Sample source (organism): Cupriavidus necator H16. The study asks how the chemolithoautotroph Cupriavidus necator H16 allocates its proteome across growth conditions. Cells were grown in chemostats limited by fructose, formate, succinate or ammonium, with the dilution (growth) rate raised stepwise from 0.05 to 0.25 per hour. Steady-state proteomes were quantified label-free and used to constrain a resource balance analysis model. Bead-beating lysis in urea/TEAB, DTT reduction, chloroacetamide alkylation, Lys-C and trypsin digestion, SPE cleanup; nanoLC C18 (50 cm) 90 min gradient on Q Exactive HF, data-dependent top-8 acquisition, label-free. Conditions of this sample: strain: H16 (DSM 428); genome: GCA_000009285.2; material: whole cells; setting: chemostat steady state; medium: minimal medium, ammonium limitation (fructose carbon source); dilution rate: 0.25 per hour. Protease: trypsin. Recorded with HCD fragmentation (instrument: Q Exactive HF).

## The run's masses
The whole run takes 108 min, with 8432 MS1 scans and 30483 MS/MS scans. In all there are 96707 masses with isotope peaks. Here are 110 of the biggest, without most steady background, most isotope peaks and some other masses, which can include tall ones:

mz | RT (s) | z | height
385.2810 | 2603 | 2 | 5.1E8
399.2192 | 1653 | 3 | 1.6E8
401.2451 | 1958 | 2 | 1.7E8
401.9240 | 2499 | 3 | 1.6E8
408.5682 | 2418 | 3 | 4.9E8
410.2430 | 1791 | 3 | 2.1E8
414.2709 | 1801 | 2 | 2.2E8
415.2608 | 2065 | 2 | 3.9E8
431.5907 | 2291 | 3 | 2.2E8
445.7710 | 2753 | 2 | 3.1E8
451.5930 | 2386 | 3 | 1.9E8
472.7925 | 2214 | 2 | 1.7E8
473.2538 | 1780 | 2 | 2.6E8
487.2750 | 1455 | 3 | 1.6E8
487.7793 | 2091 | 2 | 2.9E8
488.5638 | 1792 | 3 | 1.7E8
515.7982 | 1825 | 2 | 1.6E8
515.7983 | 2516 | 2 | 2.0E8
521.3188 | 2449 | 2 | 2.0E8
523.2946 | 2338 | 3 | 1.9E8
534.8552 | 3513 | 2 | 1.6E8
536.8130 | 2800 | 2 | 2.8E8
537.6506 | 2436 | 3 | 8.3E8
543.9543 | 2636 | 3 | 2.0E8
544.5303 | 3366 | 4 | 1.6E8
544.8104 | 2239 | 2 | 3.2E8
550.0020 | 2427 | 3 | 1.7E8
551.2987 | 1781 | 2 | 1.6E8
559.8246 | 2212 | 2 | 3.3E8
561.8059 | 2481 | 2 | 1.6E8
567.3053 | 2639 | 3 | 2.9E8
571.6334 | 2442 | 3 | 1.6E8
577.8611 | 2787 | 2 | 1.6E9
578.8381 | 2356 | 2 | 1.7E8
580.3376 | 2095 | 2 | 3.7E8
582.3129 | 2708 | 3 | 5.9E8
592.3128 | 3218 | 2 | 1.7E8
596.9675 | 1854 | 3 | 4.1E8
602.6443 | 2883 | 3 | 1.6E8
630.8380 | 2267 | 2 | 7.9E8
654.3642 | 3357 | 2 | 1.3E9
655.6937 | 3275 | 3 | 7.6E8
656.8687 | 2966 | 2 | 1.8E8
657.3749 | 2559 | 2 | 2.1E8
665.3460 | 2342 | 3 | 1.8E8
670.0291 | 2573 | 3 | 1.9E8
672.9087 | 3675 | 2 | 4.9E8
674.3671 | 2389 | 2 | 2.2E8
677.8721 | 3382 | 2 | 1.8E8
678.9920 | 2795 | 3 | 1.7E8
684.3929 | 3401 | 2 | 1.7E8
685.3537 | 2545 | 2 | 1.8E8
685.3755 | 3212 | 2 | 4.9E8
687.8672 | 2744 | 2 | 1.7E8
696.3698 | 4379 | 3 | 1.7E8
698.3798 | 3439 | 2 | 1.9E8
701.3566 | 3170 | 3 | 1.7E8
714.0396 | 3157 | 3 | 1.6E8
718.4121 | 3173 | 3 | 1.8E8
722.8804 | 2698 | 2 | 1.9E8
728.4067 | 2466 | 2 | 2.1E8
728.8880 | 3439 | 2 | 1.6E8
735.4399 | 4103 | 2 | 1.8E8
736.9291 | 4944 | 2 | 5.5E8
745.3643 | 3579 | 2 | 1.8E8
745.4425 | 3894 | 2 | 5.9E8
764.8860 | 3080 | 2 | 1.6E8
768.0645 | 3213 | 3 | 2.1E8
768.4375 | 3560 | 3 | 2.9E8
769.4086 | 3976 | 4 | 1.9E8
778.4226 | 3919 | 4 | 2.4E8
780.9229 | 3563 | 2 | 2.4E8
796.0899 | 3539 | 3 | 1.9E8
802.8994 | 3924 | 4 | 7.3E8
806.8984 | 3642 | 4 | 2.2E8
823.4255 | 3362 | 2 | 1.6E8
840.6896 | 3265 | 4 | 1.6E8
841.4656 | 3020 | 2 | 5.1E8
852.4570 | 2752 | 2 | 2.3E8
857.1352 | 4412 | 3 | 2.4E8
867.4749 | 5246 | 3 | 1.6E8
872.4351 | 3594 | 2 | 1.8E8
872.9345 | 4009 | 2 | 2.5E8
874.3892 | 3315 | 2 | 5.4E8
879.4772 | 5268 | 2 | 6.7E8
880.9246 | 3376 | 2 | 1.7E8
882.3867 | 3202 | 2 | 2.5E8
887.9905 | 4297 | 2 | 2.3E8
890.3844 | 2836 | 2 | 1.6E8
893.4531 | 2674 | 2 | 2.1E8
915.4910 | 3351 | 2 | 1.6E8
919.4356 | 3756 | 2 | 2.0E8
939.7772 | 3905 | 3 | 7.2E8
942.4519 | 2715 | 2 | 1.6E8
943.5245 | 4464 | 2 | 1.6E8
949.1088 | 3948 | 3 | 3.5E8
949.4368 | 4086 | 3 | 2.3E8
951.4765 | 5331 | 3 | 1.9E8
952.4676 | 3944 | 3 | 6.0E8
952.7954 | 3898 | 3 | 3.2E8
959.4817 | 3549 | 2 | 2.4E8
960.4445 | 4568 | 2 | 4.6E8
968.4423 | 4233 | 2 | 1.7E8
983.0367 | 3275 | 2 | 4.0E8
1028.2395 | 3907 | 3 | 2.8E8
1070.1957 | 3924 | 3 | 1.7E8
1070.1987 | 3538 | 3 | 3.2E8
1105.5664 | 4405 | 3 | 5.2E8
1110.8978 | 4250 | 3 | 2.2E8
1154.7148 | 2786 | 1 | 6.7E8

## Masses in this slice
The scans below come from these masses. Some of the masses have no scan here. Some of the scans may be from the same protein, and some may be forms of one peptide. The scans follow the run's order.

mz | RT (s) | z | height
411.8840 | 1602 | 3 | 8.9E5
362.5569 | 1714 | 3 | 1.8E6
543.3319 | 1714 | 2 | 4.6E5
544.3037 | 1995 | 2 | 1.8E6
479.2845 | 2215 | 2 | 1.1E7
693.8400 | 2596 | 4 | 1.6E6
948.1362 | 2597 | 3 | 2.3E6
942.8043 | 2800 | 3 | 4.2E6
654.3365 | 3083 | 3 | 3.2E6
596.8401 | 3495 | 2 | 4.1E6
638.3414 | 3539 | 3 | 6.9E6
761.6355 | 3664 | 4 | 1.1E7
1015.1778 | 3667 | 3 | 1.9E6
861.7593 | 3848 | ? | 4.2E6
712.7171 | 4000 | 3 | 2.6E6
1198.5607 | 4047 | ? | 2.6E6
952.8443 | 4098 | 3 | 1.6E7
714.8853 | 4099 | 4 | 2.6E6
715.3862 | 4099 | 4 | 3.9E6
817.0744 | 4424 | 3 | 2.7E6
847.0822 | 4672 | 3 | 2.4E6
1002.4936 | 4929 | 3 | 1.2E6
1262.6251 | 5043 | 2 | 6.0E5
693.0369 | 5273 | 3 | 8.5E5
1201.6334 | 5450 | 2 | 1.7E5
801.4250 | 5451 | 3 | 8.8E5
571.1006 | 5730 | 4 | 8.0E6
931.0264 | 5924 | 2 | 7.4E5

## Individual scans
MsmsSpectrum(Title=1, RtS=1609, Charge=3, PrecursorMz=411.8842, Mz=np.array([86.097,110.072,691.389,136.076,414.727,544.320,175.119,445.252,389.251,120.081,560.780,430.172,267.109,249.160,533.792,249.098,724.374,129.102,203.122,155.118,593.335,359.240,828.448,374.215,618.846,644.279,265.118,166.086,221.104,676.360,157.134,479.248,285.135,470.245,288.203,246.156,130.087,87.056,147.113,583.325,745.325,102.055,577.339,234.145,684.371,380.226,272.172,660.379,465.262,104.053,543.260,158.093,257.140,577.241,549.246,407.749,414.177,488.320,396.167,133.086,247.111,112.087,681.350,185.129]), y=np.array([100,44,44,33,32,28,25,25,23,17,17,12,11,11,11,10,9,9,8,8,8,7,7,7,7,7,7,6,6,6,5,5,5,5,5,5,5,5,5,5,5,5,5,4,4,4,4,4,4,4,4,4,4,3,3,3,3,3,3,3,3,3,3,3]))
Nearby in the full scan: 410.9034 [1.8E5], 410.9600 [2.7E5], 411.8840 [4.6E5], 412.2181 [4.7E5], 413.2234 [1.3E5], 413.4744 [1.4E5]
Ranked matches:
1. LYEHFVAQAR, 99%
Protein: D-aminoacyl-tRNA deacylase (dtd, Q0KED0)
Matched peaks: L/I immonium 86.10, E immonium 102.06, H immonium 110.07, R-NH3 immonium 112.09, F immonium 120.08, Y immonium 136.08, y1-NH3 158.09, y1 175.12, y2 246.16, int(EH-H2O) 249.10, a2 249.16, int(HF-CO) 257.14, int(EH) 267.11, int(HF) 285.14, y3 374.22, int(EHF-H2O) 396.17, int(EHF) 414.18, y7^2+ 414.73, int(YEH) 430.17, y4 445.25, y8-H2O^2+ 470.25, y8^2+ 479.25, b4 543.26, y5 544.32, y9^2+ 560.78, int(YEHF) 577.24, y6 691.39, y7 828.45
Probable second peptide in the scan: WREGDTVTIR (3+, m/z 411.55): y2 288.20, y3 389.25, y4 488.32, b5 644.28, b6 745.33

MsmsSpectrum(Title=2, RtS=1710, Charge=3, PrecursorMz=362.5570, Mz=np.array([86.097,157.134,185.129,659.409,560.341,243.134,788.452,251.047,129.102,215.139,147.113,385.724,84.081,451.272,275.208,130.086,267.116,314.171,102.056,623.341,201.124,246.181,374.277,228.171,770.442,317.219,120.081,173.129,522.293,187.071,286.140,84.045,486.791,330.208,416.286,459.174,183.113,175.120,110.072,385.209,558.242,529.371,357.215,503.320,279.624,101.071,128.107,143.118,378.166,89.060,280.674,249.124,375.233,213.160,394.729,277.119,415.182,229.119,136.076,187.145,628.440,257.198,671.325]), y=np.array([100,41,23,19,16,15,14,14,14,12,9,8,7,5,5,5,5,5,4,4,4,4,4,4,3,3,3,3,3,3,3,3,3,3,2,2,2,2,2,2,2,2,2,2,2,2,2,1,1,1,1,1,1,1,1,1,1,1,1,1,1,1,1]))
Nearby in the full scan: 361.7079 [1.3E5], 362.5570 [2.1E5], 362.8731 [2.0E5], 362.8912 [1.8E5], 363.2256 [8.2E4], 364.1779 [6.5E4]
Ranked matches:
1. LALEVGEVKK, 99%
Protein: Bifunctional chorismate mutase/prephenate dehydratase (pheA, Q0KDI2)
Matched peaks: E-H2O immonium 84.05, K-NH3 immonium 84.08, L/I immonium 86.10, E immonium 102.06, y1-H2O 129.10, y1-NH3 130.09, y1 147.11, a2 157.13, b2 185.13, int(GE) 187.07, int(EV-CO) 201.12, int(LE-CO) 215.14, int(VK) 228.17, int(EV) 229.12, int(LE) 243.13, y2-H2O 257.20, y2 275.21, y5^2+ 280.67, int(EVG) 286.14, int(ALE) 314.17, y6^2+ 330.21, int(EVK) 357.22, y3 374.28, int(VGEV) 385.21, y7-H2O^2+ 385.72, y7^2+ 394.73, int(EVGE) 415.18, y8^2+ 451.27, y9^2+ 486.79, y4 503.32, y5 560.34, y6 659.41, y7-H2O 770.44, y7 788.45

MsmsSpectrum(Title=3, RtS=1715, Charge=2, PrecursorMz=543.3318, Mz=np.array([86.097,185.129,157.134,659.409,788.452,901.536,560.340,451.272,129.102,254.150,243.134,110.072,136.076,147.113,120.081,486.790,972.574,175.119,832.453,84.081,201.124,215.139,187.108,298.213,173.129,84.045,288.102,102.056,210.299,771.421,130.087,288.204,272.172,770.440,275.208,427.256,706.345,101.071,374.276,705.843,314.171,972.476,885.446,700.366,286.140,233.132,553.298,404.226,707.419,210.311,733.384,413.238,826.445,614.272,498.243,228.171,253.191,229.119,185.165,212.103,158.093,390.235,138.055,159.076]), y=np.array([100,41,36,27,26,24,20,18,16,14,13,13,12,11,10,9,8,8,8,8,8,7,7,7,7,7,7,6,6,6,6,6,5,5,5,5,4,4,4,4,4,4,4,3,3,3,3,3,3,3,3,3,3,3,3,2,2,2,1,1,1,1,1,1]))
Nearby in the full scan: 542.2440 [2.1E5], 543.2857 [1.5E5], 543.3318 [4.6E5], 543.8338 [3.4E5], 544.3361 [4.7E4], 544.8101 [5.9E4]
Same neutral mass as scan 2, in a different charge state and at about the same time. Recurring here: scan 2's y1, y2, y3, y5, y6, y7, y8^2+ and y9^2+.
Ranked matches:
1. LALEVGEVKK, 99%
Protein: Bifunctional chorismate mutase/prephenate dehydratase (pheA, Q0KDI2)
Matched peaks: E-H2O immonium 84.05, K-NH3 immonium 84.08, L/I immonium 86.10, E immonium 102.06, y1-H2O 129.10, y1-NH3 130.09, y1 147.11, a2 157.13, b2 185.13, int(EV-CO) 201.12, int(LE-CO) 215.14, int(VK) 228.17, int(EV) 229.12, int(LE) 243.13, y2 275.21, int(EVG) 286.14, b3 298.21, int(ALE) 314.17, y3 374.28, int(ALEV) 413.24, b4 427.26, y8^2+ 451.27, y9^2+ 486.79, y5 560.34, y6 659.41, y7-H2O 770.44, y7-NH3 771.42, y7 788.45, y8 901.54, y9 972.57

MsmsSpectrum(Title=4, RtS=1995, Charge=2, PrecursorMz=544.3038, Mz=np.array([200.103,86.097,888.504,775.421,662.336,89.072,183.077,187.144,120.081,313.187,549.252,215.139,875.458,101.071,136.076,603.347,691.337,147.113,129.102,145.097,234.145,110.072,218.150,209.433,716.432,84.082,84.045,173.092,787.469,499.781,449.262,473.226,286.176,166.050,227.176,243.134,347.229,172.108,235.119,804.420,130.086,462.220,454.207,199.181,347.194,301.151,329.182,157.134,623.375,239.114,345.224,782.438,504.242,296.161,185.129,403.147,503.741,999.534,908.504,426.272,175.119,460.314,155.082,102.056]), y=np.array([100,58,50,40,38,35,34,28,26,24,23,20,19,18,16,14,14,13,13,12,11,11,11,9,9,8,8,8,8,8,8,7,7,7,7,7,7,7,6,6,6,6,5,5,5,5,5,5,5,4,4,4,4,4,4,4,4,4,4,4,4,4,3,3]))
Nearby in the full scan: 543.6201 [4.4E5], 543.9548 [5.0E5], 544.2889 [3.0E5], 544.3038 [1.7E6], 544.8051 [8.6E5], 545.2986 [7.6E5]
Ranked matches:
1. AQLLLSDEAK, 99%
Protein: Chromosome partition protein Smc (smc, Q0KA09)
Matched peaks: E-H2O immonium 84.05, K-NH3 immonium 84.08, L/I immonium 86.10, Q immonium 101.07, E immonium 102.06, y1-H2O 129.10, y1-NH3 130.09, y1 147.11, a2 172.11, b2-NH3 183.08, int(LL-CO) 199.18, b2 200.10, y2 218.15, int(LL) 227.18, b3-NH3 296.16, b3 313.19, y3-H2O 329.18, y3 347.19, int(SDEA) 403.15, b4 426.27, y4 462.22, y9-H2O^2+ 499.78, y5 549.25, y6 662.34, y7 775.42, y8 888.50, y9-NH3 999.53

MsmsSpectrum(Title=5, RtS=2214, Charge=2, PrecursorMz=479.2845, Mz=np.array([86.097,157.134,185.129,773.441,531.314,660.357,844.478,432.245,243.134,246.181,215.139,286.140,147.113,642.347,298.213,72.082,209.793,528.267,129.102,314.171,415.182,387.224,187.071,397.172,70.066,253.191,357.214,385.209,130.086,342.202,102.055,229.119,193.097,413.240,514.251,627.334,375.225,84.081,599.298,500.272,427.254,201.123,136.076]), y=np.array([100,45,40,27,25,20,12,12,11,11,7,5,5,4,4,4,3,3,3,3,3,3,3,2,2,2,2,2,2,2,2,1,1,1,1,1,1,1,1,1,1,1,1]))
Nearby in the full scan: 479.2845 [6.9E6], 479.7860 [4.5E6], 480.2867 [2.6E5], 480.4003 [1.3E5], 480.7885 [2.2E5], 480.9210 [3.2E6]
Compared with scan 3, the neutral mass is about 128.09 Da lighter. Recurring here: that scan's b2, b3, b4 and y1. Moved by the same mass: that scan's y3 to 246.18 (y2 here), y5 to 432.25 (y4 here), y6 to 531.31 (y5 here), y7 to 660.36 (y6 here), y8 to 773.44 (y7 here).
Ranked matches:
1. LALEVGEVK, 99%
Protein: Bifunctional chorismate mutase/prephenate dehydratase (pheA, Q0KDI2)
Matched peaks: V immonium 72.08, K-NH3 immonium 84.08, L/I immonium 86.10, E immonium 102.06, y1-H2O 129.10, y1-NH3 130.09, y1 147.11, a2 157.13, b2 185.13, int(GE) 187.07, int(EV-CO) 201.12, int(LE-CO) 215.14, int(EV) 229.12, int(LE) 243.13, y2 246.18, int(EVG) 286.14, b3 298.21, int(ALE) 314.17, int(LEV) 342.20, y3-H2O 357.21, y3 375.23, int(VGEV) 385.21, y7^2+ 387.22, int(ALEV) 413.24, int(EVGE) 415.18, b4 427.25, y4 432.25, y5 531.31, y6-H2O 642.35, y6 660.36, y7 773.44, y8 844.48

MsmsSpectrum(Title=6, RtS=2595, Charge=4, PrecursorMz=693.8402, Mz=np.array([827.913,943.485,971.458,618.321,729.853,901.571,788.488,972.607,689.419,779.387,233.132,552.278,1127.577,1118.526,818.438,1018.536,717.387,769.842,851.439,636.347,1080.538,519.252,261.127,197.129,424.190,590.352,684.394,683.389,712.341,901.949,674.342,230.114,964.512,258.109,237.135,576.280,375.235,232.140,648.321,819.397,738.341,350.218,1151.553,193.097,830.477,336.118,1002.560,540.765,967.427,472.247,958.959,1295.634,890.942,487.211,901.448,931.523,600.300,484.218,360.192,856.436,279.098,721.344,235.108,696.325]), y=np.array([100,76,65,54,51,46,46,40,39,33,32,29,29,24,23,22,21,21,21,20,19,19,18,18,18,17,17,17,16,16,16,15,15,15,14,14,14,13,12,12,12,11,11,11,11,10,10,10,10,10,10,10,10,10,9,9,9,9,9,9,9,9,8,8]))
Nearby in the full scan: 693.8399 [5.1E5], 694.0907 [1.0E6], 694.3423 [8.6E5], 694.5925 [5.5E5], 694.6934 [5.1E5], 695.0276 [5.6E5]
Ranked matches:
1. VHLGTGAGYDFPVYTNHPLDQDLSR, 99%
Protein: Conserved hypothetical membrane associated protein (H16_B0220, Q0K4Q3)
Matched peaks: int(PV) 197.13, int(TGA) 230.11, b2 237.14, int(YD) 279.10, int(GYD) 336.12, b3 350.22, int(PVY) 360.19, y3 375.24, y8^2+ 472.25, y14^3+ 552.28, y5 618.32, b7 636.35, y11^2+ 648.32, int(PVYTNH) 712.34, y12-NH3^2+ 721.34, y12^2+ 729.85, y13^2+ 779.39, y14-NH3^2+ 819.40, y14^2+ 827.91, b9 856.44, y15^2+ 901.45, y15^2+ 13C 901.95, y8 943.49, y16^2+ 958.96, b10 971.46, y9 1080.54, b11 1118.53, y11 1295.63
Probable second peptide in the scan: GETQALVVATLGTK (2+, m/z 694.39): b5 487.21, y6 590.35, b6 600.30, y7 689.42, y8 788.49, y9 901.57, y10 972.61

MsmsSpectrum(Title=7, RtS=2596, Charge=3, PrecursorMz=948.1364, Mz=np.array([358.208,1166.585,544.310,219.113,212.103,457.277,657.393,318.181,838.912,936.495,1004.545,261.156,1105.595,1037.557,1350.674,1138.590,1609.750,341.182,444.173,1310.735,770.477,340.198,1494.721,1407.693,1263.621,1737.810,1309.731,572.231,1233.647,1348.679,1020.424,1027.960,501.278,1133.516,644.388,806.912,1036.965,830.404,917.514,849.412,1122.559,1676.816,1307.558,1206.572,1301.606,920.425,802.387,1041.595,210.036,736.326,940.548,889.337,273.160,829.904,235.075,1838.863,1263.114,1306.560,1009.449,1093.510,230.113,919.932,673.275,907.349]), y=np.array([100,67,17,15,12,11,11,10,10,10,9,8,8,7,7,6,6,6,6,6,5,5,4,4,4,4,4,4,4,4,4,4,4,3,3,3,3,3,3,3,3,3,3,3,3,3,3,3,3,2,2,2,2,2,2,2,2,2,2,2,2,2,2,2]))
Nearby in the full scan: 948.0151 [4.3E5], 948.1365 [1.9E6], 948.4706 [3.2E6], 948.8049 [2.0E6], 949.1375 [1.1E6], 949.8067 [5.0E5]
Ranked matches:
1. FAVIGRYETEPSGSDQTSM(+15.99)ILSVPNK, 99%
Protein: Bifunctional chorismate mutase/prephenate dehydratase (pheA, Q0KDI2)
Matched peaks: int(PN) 212.10, b2 219.11, int(QT) 230.11, int(SM(+15.99)) 235.08, y2 261.16, b3 318.18, y3-H2O 340.20, y3-NH3 341.18, y3 358.21, int(PSGSD) 444.17, y4 457.28, y5 544.31, int(PSGSDQ) 572.23, b6 644.39, y6 657.39, y7 770.48, y16-CH4SO^2+ 806.91, y16-H2O^2+ 829.90, y16-NH3^2+ 830.40, y16^2+ 838.91, y8 917.51, b17^2+ 919.93, b8 936.50, y9-CH4SO 940.55, y9 1004.55, b19-H2O^2+ 1027.96, b19^2+ 1036.97, y10-CH4SO 1041.60, b20^2+ 1093.51, y10 1105.60, a10 1138.59, b10 1166.59, y22^2+ 1206.57, y11 1233.65, y23^2+ 1263.11, y23^2+ 13C 1263.62, y12 1348.68, b12 1350.67, b13 1407.69, b14 1494.72, b15 1609.75, y16 1676.82, b16 1737.81, b17 1838.86

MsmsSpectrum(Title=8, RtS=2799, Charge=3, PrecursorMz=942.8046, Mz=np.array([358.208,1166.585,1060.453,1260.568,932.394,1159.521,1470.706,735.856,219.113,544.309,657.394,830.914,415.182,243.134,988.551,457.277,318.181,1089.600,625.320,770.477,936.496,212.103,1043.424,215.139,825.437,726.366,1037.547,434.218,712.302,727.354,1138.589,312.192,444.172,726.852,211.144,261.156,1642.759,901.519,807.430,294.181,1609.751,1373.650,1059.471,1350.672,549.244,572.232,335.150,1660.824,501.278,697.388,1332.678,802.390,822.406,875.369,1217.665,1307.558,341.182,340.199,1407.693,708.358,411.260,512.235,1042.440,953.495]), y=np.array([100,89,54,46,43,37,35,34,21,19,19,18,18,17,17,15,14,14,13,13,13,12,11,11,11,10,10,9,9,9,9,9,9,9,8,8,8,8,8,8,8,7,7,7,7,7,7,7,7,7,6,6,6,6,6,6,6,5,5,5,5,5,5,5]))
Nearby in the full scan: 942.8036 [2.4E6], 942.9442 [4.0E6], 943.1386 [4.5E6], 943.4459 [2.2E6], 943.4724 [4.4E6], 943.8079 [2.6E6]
Against scan 7, the neutral mass is about 16.00 Da lighter. Shared peaks include that scan's b13, b15, y2, y3, y4, y5, y6 and y7. Moved by the same mass: scan 7's y8 to 901.52, y9 to 988.55, y10 to 1089.60, y11 to 1217.67, y12 to 1332.68.
Ranked matches:
1. FAVIGRYETEPSGSDQTSMILSVPNK, 99%
Protein: Bifunctional chorismate mutase/prephenate dehydratase (pheA, Q0KDI2)
Matched peaks: int(PN) 212.10, b2 219.11, y2 261.16, b3 318.18, y3-H2O 340.20, y3-NH3 341.18, y3 358.21, int(TEPS) 415.18, int(PSGSD) 444.17, y4 457.28, y5 544.31, int(PSGSDQ) 572.23, y6 657.39, y7 770.48, y16-NH3^2+ 822.41, y16^2+ 830.91, y8 901.52, b8 936.50, y9 988.55, b9 1037.55, y10 1089.60, a10 1138.59, b10 1166.59, y11 1217.67, y12 1332.68, b12 1350.67, b13 1407.69, b15 1609.75, y16 1660.82

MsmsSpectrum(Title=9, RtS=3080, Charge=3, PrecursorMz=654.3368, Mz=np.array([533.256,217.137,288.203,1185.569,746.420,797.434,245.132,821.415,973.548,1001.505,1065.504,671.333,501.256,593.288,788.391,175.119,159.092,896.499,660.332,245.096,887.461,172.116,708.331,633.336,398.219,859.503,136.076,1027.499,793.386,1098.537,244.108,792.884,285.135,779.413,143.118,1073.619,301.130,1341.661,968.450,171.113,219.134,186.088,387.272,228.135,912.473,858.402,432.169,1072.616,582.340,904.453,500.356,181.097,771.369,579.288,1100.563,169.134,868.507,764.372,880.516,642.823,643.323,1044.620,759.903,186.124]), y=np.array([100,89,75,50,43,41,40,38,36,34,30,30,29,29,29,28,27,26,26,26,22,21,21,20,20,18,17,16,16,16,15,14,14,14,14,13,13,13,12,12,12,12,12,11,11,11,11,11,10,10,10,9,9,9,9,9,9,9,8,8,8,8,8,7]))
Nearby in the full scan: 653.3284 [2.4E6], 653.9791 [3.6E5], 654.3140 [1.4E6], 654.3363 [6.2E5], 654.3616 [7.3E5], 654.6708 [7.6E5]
Ranked matches:
1. FHLLAGTGVPM(+15.99)IEW(+31.99)VSR, 85%
Protein: hydrogenase (acceptor) (hoxB, Q79IP7)
Matched peaks: W immonium 159.09, y1 175.12, b2 285.14, b3 398.22, y8-CH4SO^2+ 501.26, y8^2+ 533.26, y4 579.29, b5 582.34, y5 708.33, b8-H2O 779.41, b8 797.43, y6 821.42, a9 868.51, b9 896.50, y7-CH4SO 904.45, y7 968.45, y8-CH4SO 1001.51, y8 1065.50

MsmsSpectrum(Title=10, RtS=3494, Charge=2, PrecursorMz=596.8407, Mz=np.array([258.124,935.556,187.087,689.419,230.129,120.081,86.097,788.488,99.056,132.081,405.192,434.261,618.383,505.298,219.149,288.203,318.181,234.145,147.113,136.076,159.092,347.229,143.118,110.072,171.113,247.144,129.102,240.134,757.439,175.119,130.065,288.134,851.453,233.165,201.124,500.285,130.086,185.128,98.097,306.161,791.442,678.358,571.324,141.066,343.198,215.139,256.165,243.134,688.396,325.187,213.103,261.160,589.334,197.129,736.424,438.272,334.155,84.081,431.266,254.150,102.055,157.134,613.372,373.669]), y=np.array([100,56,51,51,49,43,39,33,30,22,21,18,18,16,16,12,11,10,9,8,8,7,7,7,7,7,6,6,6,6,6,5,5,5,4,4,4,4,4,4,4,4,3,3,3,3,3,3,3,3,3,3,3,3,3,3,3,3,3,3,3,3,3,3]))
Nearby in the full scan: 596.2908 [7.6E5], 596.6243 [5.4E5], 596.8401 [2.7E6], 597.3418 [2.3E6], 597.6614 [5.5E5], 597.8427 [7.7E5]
Ranked matches:
1. AWFVALASLSK, 99%
Protein: hydrogenase (acceptor) (hoxB, Q79IP7)
Matched peaks: K-NH3 immonium 84.08, L/I immonium 86.10, F immonium 120.08, y1-H2O 129.10, y1-NH3 130.09, int(VA-CO) 143.12, y1 147.11, int(AL-CO) 157.13, W immonium 159.09, int(VA) 171.11, int(AL) 185.13, int(SL) 201.12, int(FV-CO) 219.15, a2 230.13, y2 234.15, int(FV) 247.14, int(ALA) 256.17, b2 258.12, int(WF-CO) 306.16, int(FVA) 318.18, int(WF) 334.16, int(ALAS) 343.20, y3 347.23, b3 405.19, int(FVAL) 431.27, y4 434.26, y5 505.30, y6 618.38, y7 689.42, y8 788.49, y9 935.56

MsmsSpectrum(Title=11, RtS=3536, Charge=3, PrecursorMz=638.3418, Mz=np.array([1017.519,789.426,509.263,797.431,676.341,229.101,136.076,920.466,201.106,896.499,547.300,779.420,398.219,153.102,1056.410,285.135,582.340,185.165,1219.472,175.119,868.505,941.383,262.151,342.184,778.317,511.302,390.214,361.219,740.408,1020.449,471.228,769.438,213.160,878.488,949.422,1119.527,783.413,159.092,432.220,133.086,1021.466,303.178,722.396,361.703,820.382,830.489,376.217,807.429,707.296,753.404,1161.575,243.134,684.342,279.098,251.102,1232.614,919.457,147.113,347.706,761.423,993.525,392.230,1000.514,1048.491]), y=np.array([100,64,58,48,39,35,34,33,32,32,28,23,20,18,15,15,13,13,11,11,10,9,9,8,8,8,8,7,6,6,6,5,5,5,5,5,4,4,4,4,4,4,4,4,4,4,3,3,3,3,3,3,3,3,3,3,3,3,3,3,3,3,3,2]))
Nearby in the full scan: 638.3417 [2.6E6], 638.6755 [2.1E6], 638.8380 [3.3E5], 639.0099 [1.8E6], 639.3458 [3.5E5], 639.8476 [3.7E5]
Compared with scan 9, the neutral mass is about 47.98 Da lighter. Shared peaks include scan 9's b2, b3, b5, b8, b9 and y1. Shifted by that mass, divided by the ion's charge: scan 9's y7 to 920.47, y8 to 1017.52, y8^2+ to 509.26.
Ranked matches:
1. FHLLAGTGVPMIEWVSR, 99%
Protein: hydrogenase (acceptor) (hoxB, Q79IP7)
Matched peaks: W immonium 159.09, y1 175.12, int(PM-CO) 201.11, int(PM) 229.10, int(IE) 243.13, y2 262.15, b2 285.14, int(PMI) 342.18, y3 361.22, b7-H2O^2+ 361.70, b8-H2O^2+ 390.21, b3 398.22, int(PMIE) 471.23, y8^2+ 509.26, b4 511.30, y4 547.30, b5 582.34, y5 676.34, b7-H2O 722.40, b7 740.41, a8 769.44, b8-H2O 779.42, y6 789.43, b8 797.43, a9 868.51, b9-H2O 878.49, b9 896.50, y7 920.47, y8 1017.52

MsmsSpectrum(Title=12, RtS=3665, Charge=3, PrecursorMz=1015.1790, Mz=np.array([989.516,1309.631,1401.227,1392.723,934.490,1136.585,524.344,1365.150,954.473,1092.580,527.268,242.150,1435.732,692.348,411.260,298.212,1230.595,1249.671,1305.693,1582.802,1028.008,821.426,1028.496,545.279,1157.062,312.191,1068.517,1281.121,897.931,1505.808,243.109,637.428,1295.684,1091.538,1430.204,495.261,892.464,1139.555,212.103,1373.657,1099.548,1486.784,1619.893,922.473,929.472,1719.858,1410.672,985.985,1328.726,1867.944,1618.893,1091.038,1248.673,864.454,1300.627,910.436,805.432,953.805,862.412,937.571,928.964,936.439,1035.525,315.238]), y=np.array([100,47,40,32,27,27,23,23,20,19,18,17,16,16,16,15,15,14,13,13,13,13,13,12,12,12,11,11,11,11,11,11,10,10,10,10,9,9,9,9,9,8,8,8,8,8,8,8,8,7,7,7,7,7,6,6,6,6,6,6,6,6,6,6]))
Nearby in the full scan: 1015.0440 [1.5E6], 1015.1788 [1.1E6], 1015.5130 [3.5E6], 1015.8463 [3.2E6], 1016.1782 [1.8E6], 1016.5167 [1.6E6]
Ranked matches:
1. ALLQGTFDQVNHHFGELFPSLFGGGQAR, 99%
Protein: Chromosome partition protein Smc (smc, Q0KA09)
Matched peaks: int(LQ) 242.15, int(GGQ) 243.11, b3 298.21, y10^2+ 495.26, y6 545.28, y7 692.35, y8 805.43, y9 892.46, b16^2+ 897.93, y17^2+ 928.96, y17^2+ 13C 929.47, y26^3+ 953.81, b17^2+ 954.47, y18^2+ 985.99, y10 989.52, b18^2+ 1028.01, y19^2+ 1035.53, y20-NH3^2+ 1091.04, y20-NH3^2+ 13C 1091.54, y20^2+ 1099.55, y11 1136.59, y21^2+ 1157.06, y22^2+ 1230.60, y12 1249.67, y23^2+ 1281.12, y24-H2O^2+ 1300.63, y24^2+ 1309.63, y25-NH3^2+ 1365.15, y25^2+ 1373.66, y26^2+ 1430.20, y14 1435.73, y15 1582.80, y16 1719.86

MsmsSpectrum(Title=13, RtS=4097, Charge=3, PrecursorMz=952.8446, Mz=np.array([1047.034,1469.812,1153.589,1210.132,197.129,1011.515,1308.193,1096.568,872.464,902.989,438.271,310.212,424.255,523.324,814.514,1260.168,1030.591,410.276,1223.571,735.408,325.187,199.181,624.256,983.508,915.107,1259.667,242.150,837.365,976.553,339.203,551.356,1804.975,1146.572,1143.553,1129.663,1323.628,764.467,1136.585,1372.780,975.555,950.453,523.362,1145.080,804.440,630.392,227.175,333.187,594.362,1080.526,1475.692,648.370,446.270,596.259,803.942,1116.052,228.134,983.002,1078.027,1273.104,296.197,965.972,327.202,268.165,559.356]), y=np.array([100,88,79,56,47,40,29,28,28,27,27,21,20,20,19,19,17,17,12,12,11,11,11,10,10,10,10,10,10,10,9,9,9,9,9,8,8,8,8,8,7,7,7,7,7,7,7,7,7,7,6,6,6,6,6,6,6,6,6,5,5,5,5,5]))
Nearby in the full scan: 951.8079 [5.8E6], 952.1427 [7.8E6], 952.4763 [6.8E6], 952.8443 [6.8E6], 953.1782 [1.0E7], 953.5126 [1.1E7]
Ranked matches:
1. AGLPVINVAGC(+57.02)PTHPGWVTDALALLSAR, 99%
Protein: hydrogenase (acceptor) (hoxB, Q79IP7)
Matched peaks: int(PV) 197.13, int(LL-CO) 199.18, int(LL) 227.18, int(IN) 228.13, b3 242.15, int(GLP) 268.17, int(LPV) 310.21, int(VIN) 327.20, y3 333.19, b4 339.20, a5 410.28, int(PVIN) 424.26, b5 438.27, y4 446.27, int(PVINV) 523.32, a6 523.36, b6 551.36, y5 559.36, int(PVINVA) 594.36, y6 630.39, b7-NH3 648.37, y14^2+ 735.41, b8 764.47, y15^2+ 803.94, y15^2+ 13C 804.44, y8 814.51, y25^3+ 872.46, y17^2+ 902.99, y18^2+ 983.00, y18^2+ 13C 983.51, y19^2+ 1011.52, y10 1030.59, y20^2+ 1047.03, y21^2+ 1096.57, y11 1129.66, y22-NH3^2+ 1145.08, y22^2+ 1153.59, y23^2+ 1210.13, y24^2+ 1259.67, y24^2+ 13C 1260.17, y25^2+ 1308.19, y14 1469.81, y17 1804.98

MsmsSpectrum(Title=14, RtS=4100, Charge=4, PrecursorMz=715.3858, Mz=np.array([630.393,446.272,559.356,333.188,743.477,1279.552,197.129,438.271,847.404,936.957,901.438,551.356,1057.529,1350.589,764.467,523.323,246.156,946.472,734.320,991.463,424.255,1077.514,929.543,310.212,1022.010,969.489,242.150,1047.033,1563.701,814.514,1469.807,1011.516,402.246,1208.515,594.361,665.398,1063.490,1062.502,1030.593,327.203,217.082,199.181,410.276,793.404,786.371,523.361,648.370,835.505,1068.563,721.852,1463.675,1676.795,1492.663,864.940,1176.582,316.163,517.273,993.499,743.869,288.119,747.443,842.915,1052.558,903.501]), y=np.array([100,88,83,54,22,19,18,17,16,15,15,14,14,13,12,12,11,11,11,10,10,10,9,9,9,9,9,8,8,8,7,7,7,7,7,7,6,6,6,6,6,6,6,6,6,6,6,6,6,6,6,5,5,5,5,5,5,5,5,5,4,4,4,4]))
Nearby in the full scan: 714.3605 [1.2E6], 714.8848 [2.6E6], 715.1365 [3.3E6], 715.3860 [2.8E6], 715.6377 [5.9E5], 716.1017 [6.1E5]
Ranked matches:
1. AGLPVINVAGC(+57.02)PTHPGWVTDALALLSAR with an M+2 precursor, 99%
Protein: hydrogenase (acceptor) (hoxB, Q79IP7)
Matched peaks: int(PV) 197.13, int(TD) 217.08, b3 242.15, y2 246.16, int(TDA) 288.12, int(LPV) 310.21, y3-NH3 316.16, int(VIN) 327.20, y3 333.19, a5 410.28, int(PVIN) 424.26, b5 438.27, y4 446.27, int(PVINV) 523.32, a6 523.36, b6 551.36, y5 559.36, int(PVINVA) 594.36, y6 630.39, b7-NH3 648.37, b7 665.40, y7 743.48, b8-NH3 747.44, b8 764.47, y8 814.51, b9 835.51, y9 929.54, y19^2+ 1011.52, b20^2+ 1022.01, y10 1030.59, y20^2+ 1047.03, b11 1052.56, b21^2+ 1057.53, y14 1469.81

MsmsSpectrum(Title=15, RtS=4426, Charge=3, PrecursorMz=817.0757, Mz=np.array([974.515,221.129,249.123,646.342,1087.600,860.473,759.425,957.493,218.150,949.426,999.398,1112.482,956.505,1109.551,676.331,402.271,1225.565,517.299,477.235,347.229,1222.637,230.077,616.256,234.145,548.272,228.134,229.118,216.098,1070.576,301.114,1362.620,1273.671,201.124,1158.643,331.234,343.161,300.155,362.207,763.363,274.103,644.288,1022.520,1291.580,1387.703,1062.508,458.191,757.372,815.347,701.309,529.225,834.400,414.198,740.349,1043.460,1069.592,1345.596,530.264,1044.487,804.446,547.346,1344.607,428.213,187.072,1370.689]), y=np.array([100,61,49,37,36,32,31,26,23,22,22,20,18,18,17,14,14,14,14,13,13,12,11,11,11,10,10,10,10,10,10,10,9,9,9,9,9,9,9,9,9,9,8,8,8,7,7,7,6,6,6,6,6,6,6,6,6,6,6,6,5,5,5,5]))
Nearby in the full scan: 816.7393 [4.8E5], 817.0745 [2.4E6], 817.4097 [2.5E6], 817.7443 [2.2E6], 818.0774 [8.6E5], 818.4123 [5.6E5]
Ranked matches:
1. TFLDAQSADLNDAINTLEDAIAK, 99%
Protein: Chromosome partition protein Smc (smc, Q0KA09)
Matched peaks: int(DA) 187.07, y2-NH3 201.12, int(QS) 216.10, y2 218.15, a2 221.13, int(LN) 228.13, int(LD) 229.12, int(ND) 230.08, b2 249.12, int(SAD) 274.10, int(LDA) 300.16, int(NDA) 301.11, y3 331.23, int(DLN) 343.16, b3 362.21, y4 402.27, int(ADLN) 414.20, int(LDAQ) 428.21, int(DLND) 458.19, b4 477.24, y5 517.30, b5-H2O 530.26, b5 548.27, y6 646.34, b6 676.33, y7 759.43, b7 763.36, b8 834.40, y8 860.47, b9 949.43, y9-H2O 956.51, y9-NH3 957.49, y9 974.52, b10 1062.51, y10-H2O 1069.59, y10-NH3 1070.58, y10 1087.60, y11 1158.64, y12 1273.67, b12 1291.58, b13-H2O 1344.61, b13-NH3 1345.60, b13 1362.62, y13-NH3 1370.69, y13 1387.70

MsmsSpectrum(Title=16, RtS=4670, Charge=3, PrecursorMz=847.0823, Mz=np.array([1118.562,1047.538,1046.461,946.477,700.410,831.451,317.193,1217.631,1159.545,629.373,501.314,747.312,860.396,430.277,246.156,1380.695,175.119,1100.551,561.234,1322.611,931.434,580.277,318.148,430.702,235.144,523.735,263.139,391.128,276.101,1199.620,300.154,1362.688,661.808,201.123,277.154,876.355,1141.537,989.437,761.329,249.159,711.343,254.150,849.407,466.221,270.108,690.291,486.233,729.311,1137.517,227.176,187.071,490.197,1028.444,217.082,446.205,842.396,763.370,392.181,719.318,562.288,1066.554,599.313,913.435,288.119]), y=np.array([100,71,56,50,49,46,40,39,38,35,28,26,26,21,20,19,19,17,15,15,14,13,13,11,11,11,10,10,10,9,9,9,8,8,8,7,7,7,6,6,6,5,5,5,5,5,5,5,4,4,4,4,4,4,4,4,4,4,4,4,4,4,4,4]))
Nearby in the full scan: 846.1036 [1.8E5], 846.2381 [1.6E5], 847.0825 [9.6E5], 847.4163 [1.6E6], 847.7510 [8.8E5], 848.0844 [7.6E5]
Ranked matches:
1. AVM(+15.99)QDWLADIYVATDMAQALAAR, 99%
Protein: Chromosome partition protein Smc (smc, Q0KA09)
Matched peaks: y1 175.12, int(AD) 187.07, int(TD) 217.08, int(YV-CO) 235.14, y2 246.16, int(IY-CO) 249.16, b3-CH4SO 254.15, int(YV) 263.14, int(ATD-H2O) 270.11, int(M(+15.99)Q) 276.10, int(IY) 277.15, int(ATD) 288.12, int(LAD) 300.15, y3 317.19, b3 318.15, int(M(+15.99)QD) 391.13, int(DIY) 392.18, y4 430.28, b4 446.21, int(DWLA) 486.23, int(VM(+15.99)QD) 490.20, y5 501.31, b5 561.23, y6 629.37, y7 700.41, a6 719.32, b6 747.31, y8 831.45, b7 860.40, b8 931.43, y9 946.48, b9-H2O 1028.44, b9 1046.46, y11-H2O 1100.55, y11 1118.56, b10-H2O 1141.54, b10 1159.55, y12-H2O 1199.62, y12 1217.63, b11 1322.61, y13-H2O 1362.69, y13 1380.70

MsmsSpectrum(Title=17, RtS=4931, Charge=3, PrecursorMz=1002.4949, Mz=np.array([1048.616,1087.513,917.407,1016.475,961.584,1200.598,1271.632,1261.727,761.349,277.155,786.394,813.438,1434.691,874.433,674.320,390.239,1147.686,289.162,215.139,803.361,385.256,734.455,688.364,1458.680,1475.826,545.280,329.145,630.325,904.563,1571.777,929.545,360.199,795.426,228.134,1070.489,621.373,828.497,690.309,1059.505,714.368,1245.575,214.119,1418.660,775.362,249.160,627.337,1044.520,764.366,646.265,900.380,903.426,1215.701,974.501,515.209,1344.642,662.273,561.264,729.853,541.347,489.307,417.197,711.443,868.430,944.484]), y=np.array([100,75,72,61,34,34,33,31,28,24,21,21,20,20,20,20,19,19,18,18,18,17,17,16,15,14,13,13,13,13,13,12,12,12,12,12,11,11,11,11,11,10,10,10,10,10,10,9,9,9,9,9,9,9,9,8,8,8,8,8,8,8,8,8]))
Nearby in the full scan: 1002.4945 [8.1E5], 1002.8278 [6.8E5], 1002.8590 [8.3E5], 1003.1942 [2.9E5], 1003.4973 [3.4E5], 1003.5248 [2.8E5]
Ranked matches:
1. TLSDPLSVMDWVNLYAIAVNEENAAGGR, 99%
Protein: L-serine dehydratase (sdaA, Q0K5P2)
Matched peaks: int(VN) 214.12, b2 215.14, int(NL) 228.13, y3 289.16, y4 360.20, b4 417.20, y6 545.28, b6 627.34, y7 674.32, b7 714.37, b8-H2O 795.43, y8 803.36, b8 813.44, y9-NH3 900.38, y9 917.41, b9 944.48, y10 1016.48, b10 1059.51, y11-NH3 1070.49, y11 1087.51, y12 1200.60, b11 1245.58, y13 1271.63, b12 1344.64, y14 1434.69, b13 1458.68, b14 1571.78
Probable second peptide in the scan: YLLVC(+57.02)DPLDGSANIDVNVSGGIIFSVLR (3+, m/z 1002.86): b2 277.16, b3 390.24, b4 489.31, y5 621.37, y6 734.46, b6 764.37, y8 904.56, y9 961.58, b8 974.50, y10 1048.62, y11 1147.69, y12 1261.73, b13 1418.66, y14 1475.83

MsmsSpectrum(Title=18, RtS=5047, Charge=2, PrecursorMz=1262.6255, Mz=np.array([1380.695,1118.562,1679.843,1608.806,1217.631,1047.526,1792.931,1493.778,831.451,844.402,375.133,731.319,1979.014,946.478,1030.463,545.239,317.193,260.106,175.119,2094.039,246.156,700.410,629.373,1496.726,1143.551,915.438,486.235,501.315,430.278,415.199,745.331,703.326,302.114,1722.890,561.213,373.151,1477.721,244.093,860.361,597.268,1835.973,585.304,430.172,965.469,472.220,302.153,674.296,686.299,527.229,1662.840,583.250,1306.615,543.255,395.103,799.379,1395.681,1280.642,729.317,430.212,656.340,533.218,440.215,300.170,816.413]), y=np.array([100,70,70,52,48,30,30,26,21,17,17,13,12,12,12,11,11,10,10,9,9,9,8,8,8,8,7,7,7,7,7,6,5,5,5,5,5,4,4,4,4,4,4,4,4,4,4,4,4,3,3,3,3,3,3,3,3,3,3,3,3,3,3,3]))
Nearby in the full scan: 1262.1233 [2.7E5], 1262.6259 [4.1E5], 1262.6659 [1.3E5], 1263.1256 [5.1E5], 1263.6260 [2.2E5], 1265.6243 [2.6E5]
Ranked matches:
1. AVMQDWLADIYVATDMAQALAAR with an M+1 precursor, 99%
Protein: Chromosome partition protein Smc (smc, Q0KA09)
Matched peaks: y1 175.12, int(QD) 244.09, y2 246.16, int(MQ) 260.11, y3-NH3 300.17, int(DW) 302.11, b3 302.15, y3 317.19, int(MQD) 375.13, int(DWL) 415.20, int(QDW) 430.17, b4 430.21, y4 430.28, int(DWLA) 486.24, y5 501.32, b5-H2O 527.23, int(QDWL) 543.26, b5 545.24, int(MQDW) 561.21, y6 629.37, y7 700.41, a6 703.33, b6 731.32, a7 816.41, y8 831.45, b7 844.40, b8 915.44, y9 946.48, b9 1030.46, y10 1047.53, y11 1118.56, b10 1143.55, y12 1217.63, b11 1306.62, y13 1380.70, y14 1493.78, y15 1608.81, y16 1679.84, y17 1792.93, y18 1979.01, y19 2094.04

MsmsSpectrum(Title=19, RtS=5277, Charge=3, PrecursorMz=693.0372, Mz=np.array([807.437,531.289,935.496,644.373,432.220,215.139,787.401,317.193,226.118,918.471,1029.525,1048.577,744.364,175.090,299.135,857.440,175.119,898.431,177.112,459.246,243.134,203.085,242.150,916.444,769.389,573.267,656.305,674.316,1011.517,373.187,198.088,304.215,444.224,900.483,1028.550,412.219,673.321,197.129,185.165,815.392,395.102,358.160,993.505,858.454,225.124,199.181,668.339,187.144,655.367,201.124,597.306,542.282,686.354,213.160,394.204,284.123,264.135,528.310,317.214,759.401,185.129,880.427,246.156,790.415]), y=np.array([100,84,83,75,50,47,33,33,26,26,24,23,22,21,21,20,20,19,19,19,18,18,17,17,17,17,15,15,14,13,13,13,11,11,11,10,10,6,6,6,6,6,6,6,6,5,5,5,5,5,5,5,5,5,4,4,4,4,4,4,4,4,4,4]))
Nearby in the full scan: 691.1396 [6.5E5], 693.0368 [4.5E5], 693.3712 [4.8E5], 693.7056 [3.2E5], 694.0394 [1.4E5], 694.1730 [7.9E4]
Ranked matches:
1. ELPQFAETLIQYLVDAAR, 99%
Protein: LysR family transcriptional regulator (H16_B0686, Q0K3E1)
Matched peaks: y1 175.12, int(LV-CO) 185.17, int(LV) 213.16, a2 215.14, b2-H2O 225.12, int(PQ) 226.12, int(IQ) 242.15, b2 243.13, y2 246.16, y3 317.19, int(PQF) 373.19, y4 432.22, int(PQFA) 444.22, y8-H2O^2+ 459.25, y5 531.29, int(PQFAE) 573.27, b5-H2O 597.31, y6 644.37, b6-H2O 668.34, int(PQFAET) 674.32, b6 686.35, a7 787.40, y7-NH3 790.42, y7 807.44, b7 815.39, b8-H2O 898.43, b8 916.44, y8-NH3 918.47, y8 935.50, b9-H2O 1011.52, b9 1029.53, y9 1048.58

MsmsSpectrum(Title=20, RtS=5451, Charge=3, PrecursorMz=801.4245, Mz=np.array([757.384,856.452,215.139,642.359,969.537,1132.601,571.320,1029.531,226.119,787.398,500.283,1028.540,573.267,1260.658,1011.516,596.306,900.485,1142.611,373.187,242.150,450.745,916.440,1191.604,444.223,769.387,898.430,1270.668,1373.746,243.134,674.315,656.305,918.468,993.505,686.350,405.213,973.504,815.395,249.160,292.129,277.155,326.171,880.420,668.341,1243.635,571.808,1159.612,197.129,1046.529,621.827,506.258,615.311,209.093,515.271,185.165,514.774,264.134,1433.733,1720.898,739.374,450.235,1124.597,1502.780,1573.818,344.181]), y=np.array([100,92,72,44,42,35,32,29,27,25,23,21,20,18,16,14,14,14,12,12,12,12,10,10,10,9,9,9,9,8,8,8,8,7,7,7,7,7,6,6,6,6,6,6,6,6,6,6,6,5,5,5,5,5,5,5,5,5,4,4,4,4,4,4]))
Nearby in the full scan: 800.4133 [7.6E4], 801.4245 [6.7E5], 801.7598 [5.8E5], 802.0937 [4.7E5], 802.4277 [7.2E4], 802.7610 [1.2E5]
Compared with scan 19, this peptide measures about 325.16 Da heavier. Recurring here: that scan's b2, b6, b7, b8 and b9. Shifted by that mass: scan 19's y1 to 500.28 (y4 here), y2 to 571.32 (y5 here), y3 to 642.36 (y6 here), y4 to 757.38 (y7 here), y5 to 856.45 (y8 here).
Ranked matches:
1. ELPQFAETLIQYLVDAAREPV, 99%
Protein: LysR family transcriptional regulator (H16_B0686, Q0K3E1)
Matched peaks: y2-H2O 197.13, y2 215.14, int(PQ) 226.12, int(IQ) 242.15, b2 243.13, int(YL-CO) 249.16, int(QY-CO) 264.13, int(YL) 277.16, int(QY) 292.13, y3-H2O 326.17, y3 344.18, int(PQF) 373.19, int(IQY) 405.21, int(PQFA) 444.22, b4-H2O 450.24, y4 500.28, y5 571.32, int(PQFAE) 573.27, b5 615.31, y11-H2O^2+ 621.83, y6 642.36, b6-H2O 668.34, int(PQFAET) 674.32, b6 686.35, y7-H2O 739.37, y7 757.38, a7 787.40, b7 815.40, y8 856.45, b8-H2O 898.43, b8 916.44, y9 969.54, b9-H2O 1011.52, b9 1029.53, b10-H2O 1124.60, y10 1132.60, b10 1142.61, y11-NH3 1243.64, y11 1260.66, b11 1270.67, y12 1373.75, b12 1433.73

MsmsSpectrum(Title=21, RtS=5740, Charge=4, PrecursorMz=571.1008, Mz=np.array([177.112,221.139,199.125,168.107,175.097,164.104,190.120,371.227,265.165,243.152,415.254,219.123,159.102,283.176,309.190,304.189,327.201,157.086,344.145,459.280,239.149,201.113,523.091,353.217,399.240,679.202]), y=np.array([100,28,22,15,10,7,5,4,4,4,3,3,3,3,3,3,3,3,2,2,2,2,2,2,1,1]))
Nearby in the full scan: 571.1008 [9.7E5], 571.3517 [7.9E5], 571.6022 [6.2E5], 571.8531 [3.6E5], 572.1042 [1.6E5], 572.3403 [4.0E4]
Ranked matches: no confident match

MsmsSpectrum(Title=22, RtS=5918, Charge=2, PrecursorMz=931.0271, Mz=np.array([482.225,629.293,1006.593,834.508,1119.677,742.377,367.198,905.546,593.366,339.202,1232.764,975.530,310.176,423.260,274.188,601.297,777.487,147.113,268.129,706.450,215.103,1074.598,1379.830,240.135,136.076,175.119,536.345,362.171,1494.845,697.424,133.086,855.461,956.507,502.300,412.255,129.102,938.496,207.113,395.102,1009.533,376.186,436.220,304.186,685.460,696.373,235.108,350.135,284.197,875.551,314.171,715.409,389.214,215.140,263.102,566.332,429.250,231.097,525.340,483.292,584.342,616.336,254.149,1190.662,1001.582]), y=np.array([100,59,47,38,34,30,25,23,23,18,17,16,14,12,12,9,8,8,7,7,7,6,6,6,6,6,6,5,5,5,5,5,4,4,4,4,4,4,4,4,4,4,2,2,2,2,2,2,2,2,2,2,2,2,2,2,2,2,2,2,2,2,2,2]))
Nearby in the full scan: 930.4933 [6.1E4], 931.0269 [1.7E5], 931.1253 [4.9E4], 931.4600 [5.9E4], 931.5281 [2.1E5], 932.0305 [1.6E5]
Ranked matches:
1. (-17.03)-QGVVDFLLTAGAIGLLYK, 99%
Protein: L-serine dehydratase (sdaA, Q0K5P2)
Matched peaks: y1-H2O 129.10, Y immonium 136.08, y1 147.11, int(VD) 215.10, int(LT) 215.14, int(DF-CO) 235.11, a3 240.14, int(DF) 263.10, b3 268.13, int(IGL) 284.20, y2 310.18, int(VVD) 314.17, a4 339.20, int(VDF) 362.17, b4 367.20, int(DFL) 376.19, y3 423.26, b5 482.23, y4 536.35, y5 593.37, a6 601.30, b6 629.29, y6 706.45, b7 742.38, y7 777.49, y8 834.51, b8 855.46, y9 905.55, b9-H2O 938.50, b9 956.51, y10 1006.59, b10-H2O 1009.53, y11 1119.68, y12 1232.76, y13 1379.83, y14 1494.85

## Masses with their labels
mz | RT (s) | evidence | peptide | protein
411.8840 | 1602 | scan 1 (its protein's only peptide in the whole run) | LYEHFVAQAR | dtd (rests on one peptide)
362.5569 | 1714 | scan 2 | LALEVGEVKK | pheA
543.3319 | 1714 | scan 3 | LALEVGEVKK | pheA
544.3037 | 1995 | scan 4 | AQLLLSDEAK | smc
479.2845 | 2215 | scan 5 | LALEVGEVK | pheA
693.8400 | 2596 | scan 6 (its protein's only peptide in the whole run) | VHLGTGAGYDFPVYTNHPLDQDLSR | Conserved hypothetical membrane associated protein (Q0K4Q3) (rests on one peptide)
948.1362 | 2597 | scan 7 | FAVIGRYETEPSGSDQTSM(+15.99)ILSVPNK | pheA
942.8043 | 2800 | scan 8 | FAVIGRYETEPSGSDQTSMILSVPNK | pheA
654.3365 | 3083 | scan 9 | FHLLAGTGVPM(+15.99)IEW(+31.99)VSR | hoxB
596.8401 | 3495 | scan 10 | AWFVALASLSK | hoxB
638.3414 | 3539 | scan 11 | FHLLAGTGVPMIEWVSR | hoxB
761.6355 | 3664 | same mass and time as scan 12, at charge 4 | ALLQGTFDQVNHHFGELFPSLFGGGQAR | smc
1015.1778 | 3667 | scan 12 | ALLQGTFDQVNHHFGELFPSLFGGGQAR | smc
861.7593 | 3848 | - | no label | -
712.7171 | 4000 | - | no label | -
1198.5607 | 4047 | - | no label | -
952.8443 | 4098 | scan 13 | AGLPVINVAGC(+57.02)PTHPGWVTDALALLSAR | hoxB
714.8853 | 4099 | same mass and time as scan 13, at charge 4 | AGLPVINVAGC(+57.02)PTHPGWVTDALALLSAR | hoxB
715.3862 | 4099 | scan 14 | AGLPVINVAGC(+57.02)PTHPGWVTDALALLSAR with an M+2 precursor | hoxB
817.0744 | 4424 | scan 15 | TFLDAQSADLNDAINTLEDAIAK | smc
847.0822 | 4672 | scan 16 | AVM(+15.99)QDWLADIYVATDMAQALAAR | smc
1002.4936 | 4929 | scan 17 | TLSDPLSVMDWVNLYAIAVNEENAAGGR | sdaA
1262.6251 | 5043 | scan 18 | AVMQDWLADIYVATDMAQALAAR with an M+1 precursor | smc
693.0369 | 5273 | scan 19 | ELPQFAETLIQYLVDAAR | LysR family transcriptional regulator (Q0K3E1)
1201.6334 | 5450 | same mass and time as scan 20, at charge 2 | ELPQFAETLIQYLVDAAREPV | LysR family transcriptional regulator (Q0K3E1)
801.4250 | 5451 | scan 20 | ELPQFAETLIQYLVDAAREPV | LysR family transcriptional regulator (Q0K3E1)
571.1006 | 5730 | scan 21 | no label | -
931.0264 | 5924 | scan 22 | (-17.03)-QGVVDFLLTAGAIGLLYK | sdaA

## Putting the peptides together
- Scans 2, 3, 5, 7 and 8: 3 peptides of Bifunctional chorismate mutase/prephenate dehydratase (pheA, Q0KDI2). These scans cover residues 59-68 and 289-314 of its 386 residues.
- Scans 4, 12, 15, 16 and 18: 4 peptides of Chromosome partition protein Smc (smc, Q0KA09). These scans cover residues 603-625, 675-684, 986-1008 and 1015-1042 of its 1171 residues.
- Scans 9, 10, 11, 13 and 14: 3 peptides of hydrogenase (acceptor) (hoxB, Q79IP7). These scans cover residues 100-116, 168-195 and 309-319 of its 347 residues.
- Scans 17 and 22: 2 peptides of L-serine dehydratase (sdaA, Q0K5P2). These scans cover residues 257-284 and 314-331 of its 458 residues.
- Scans 19 and 20: 2 peptides of LysR family transcriptional regulator (H16_B0686, Q0K3E1). These scans cover residues 280-300 of its 300 residues.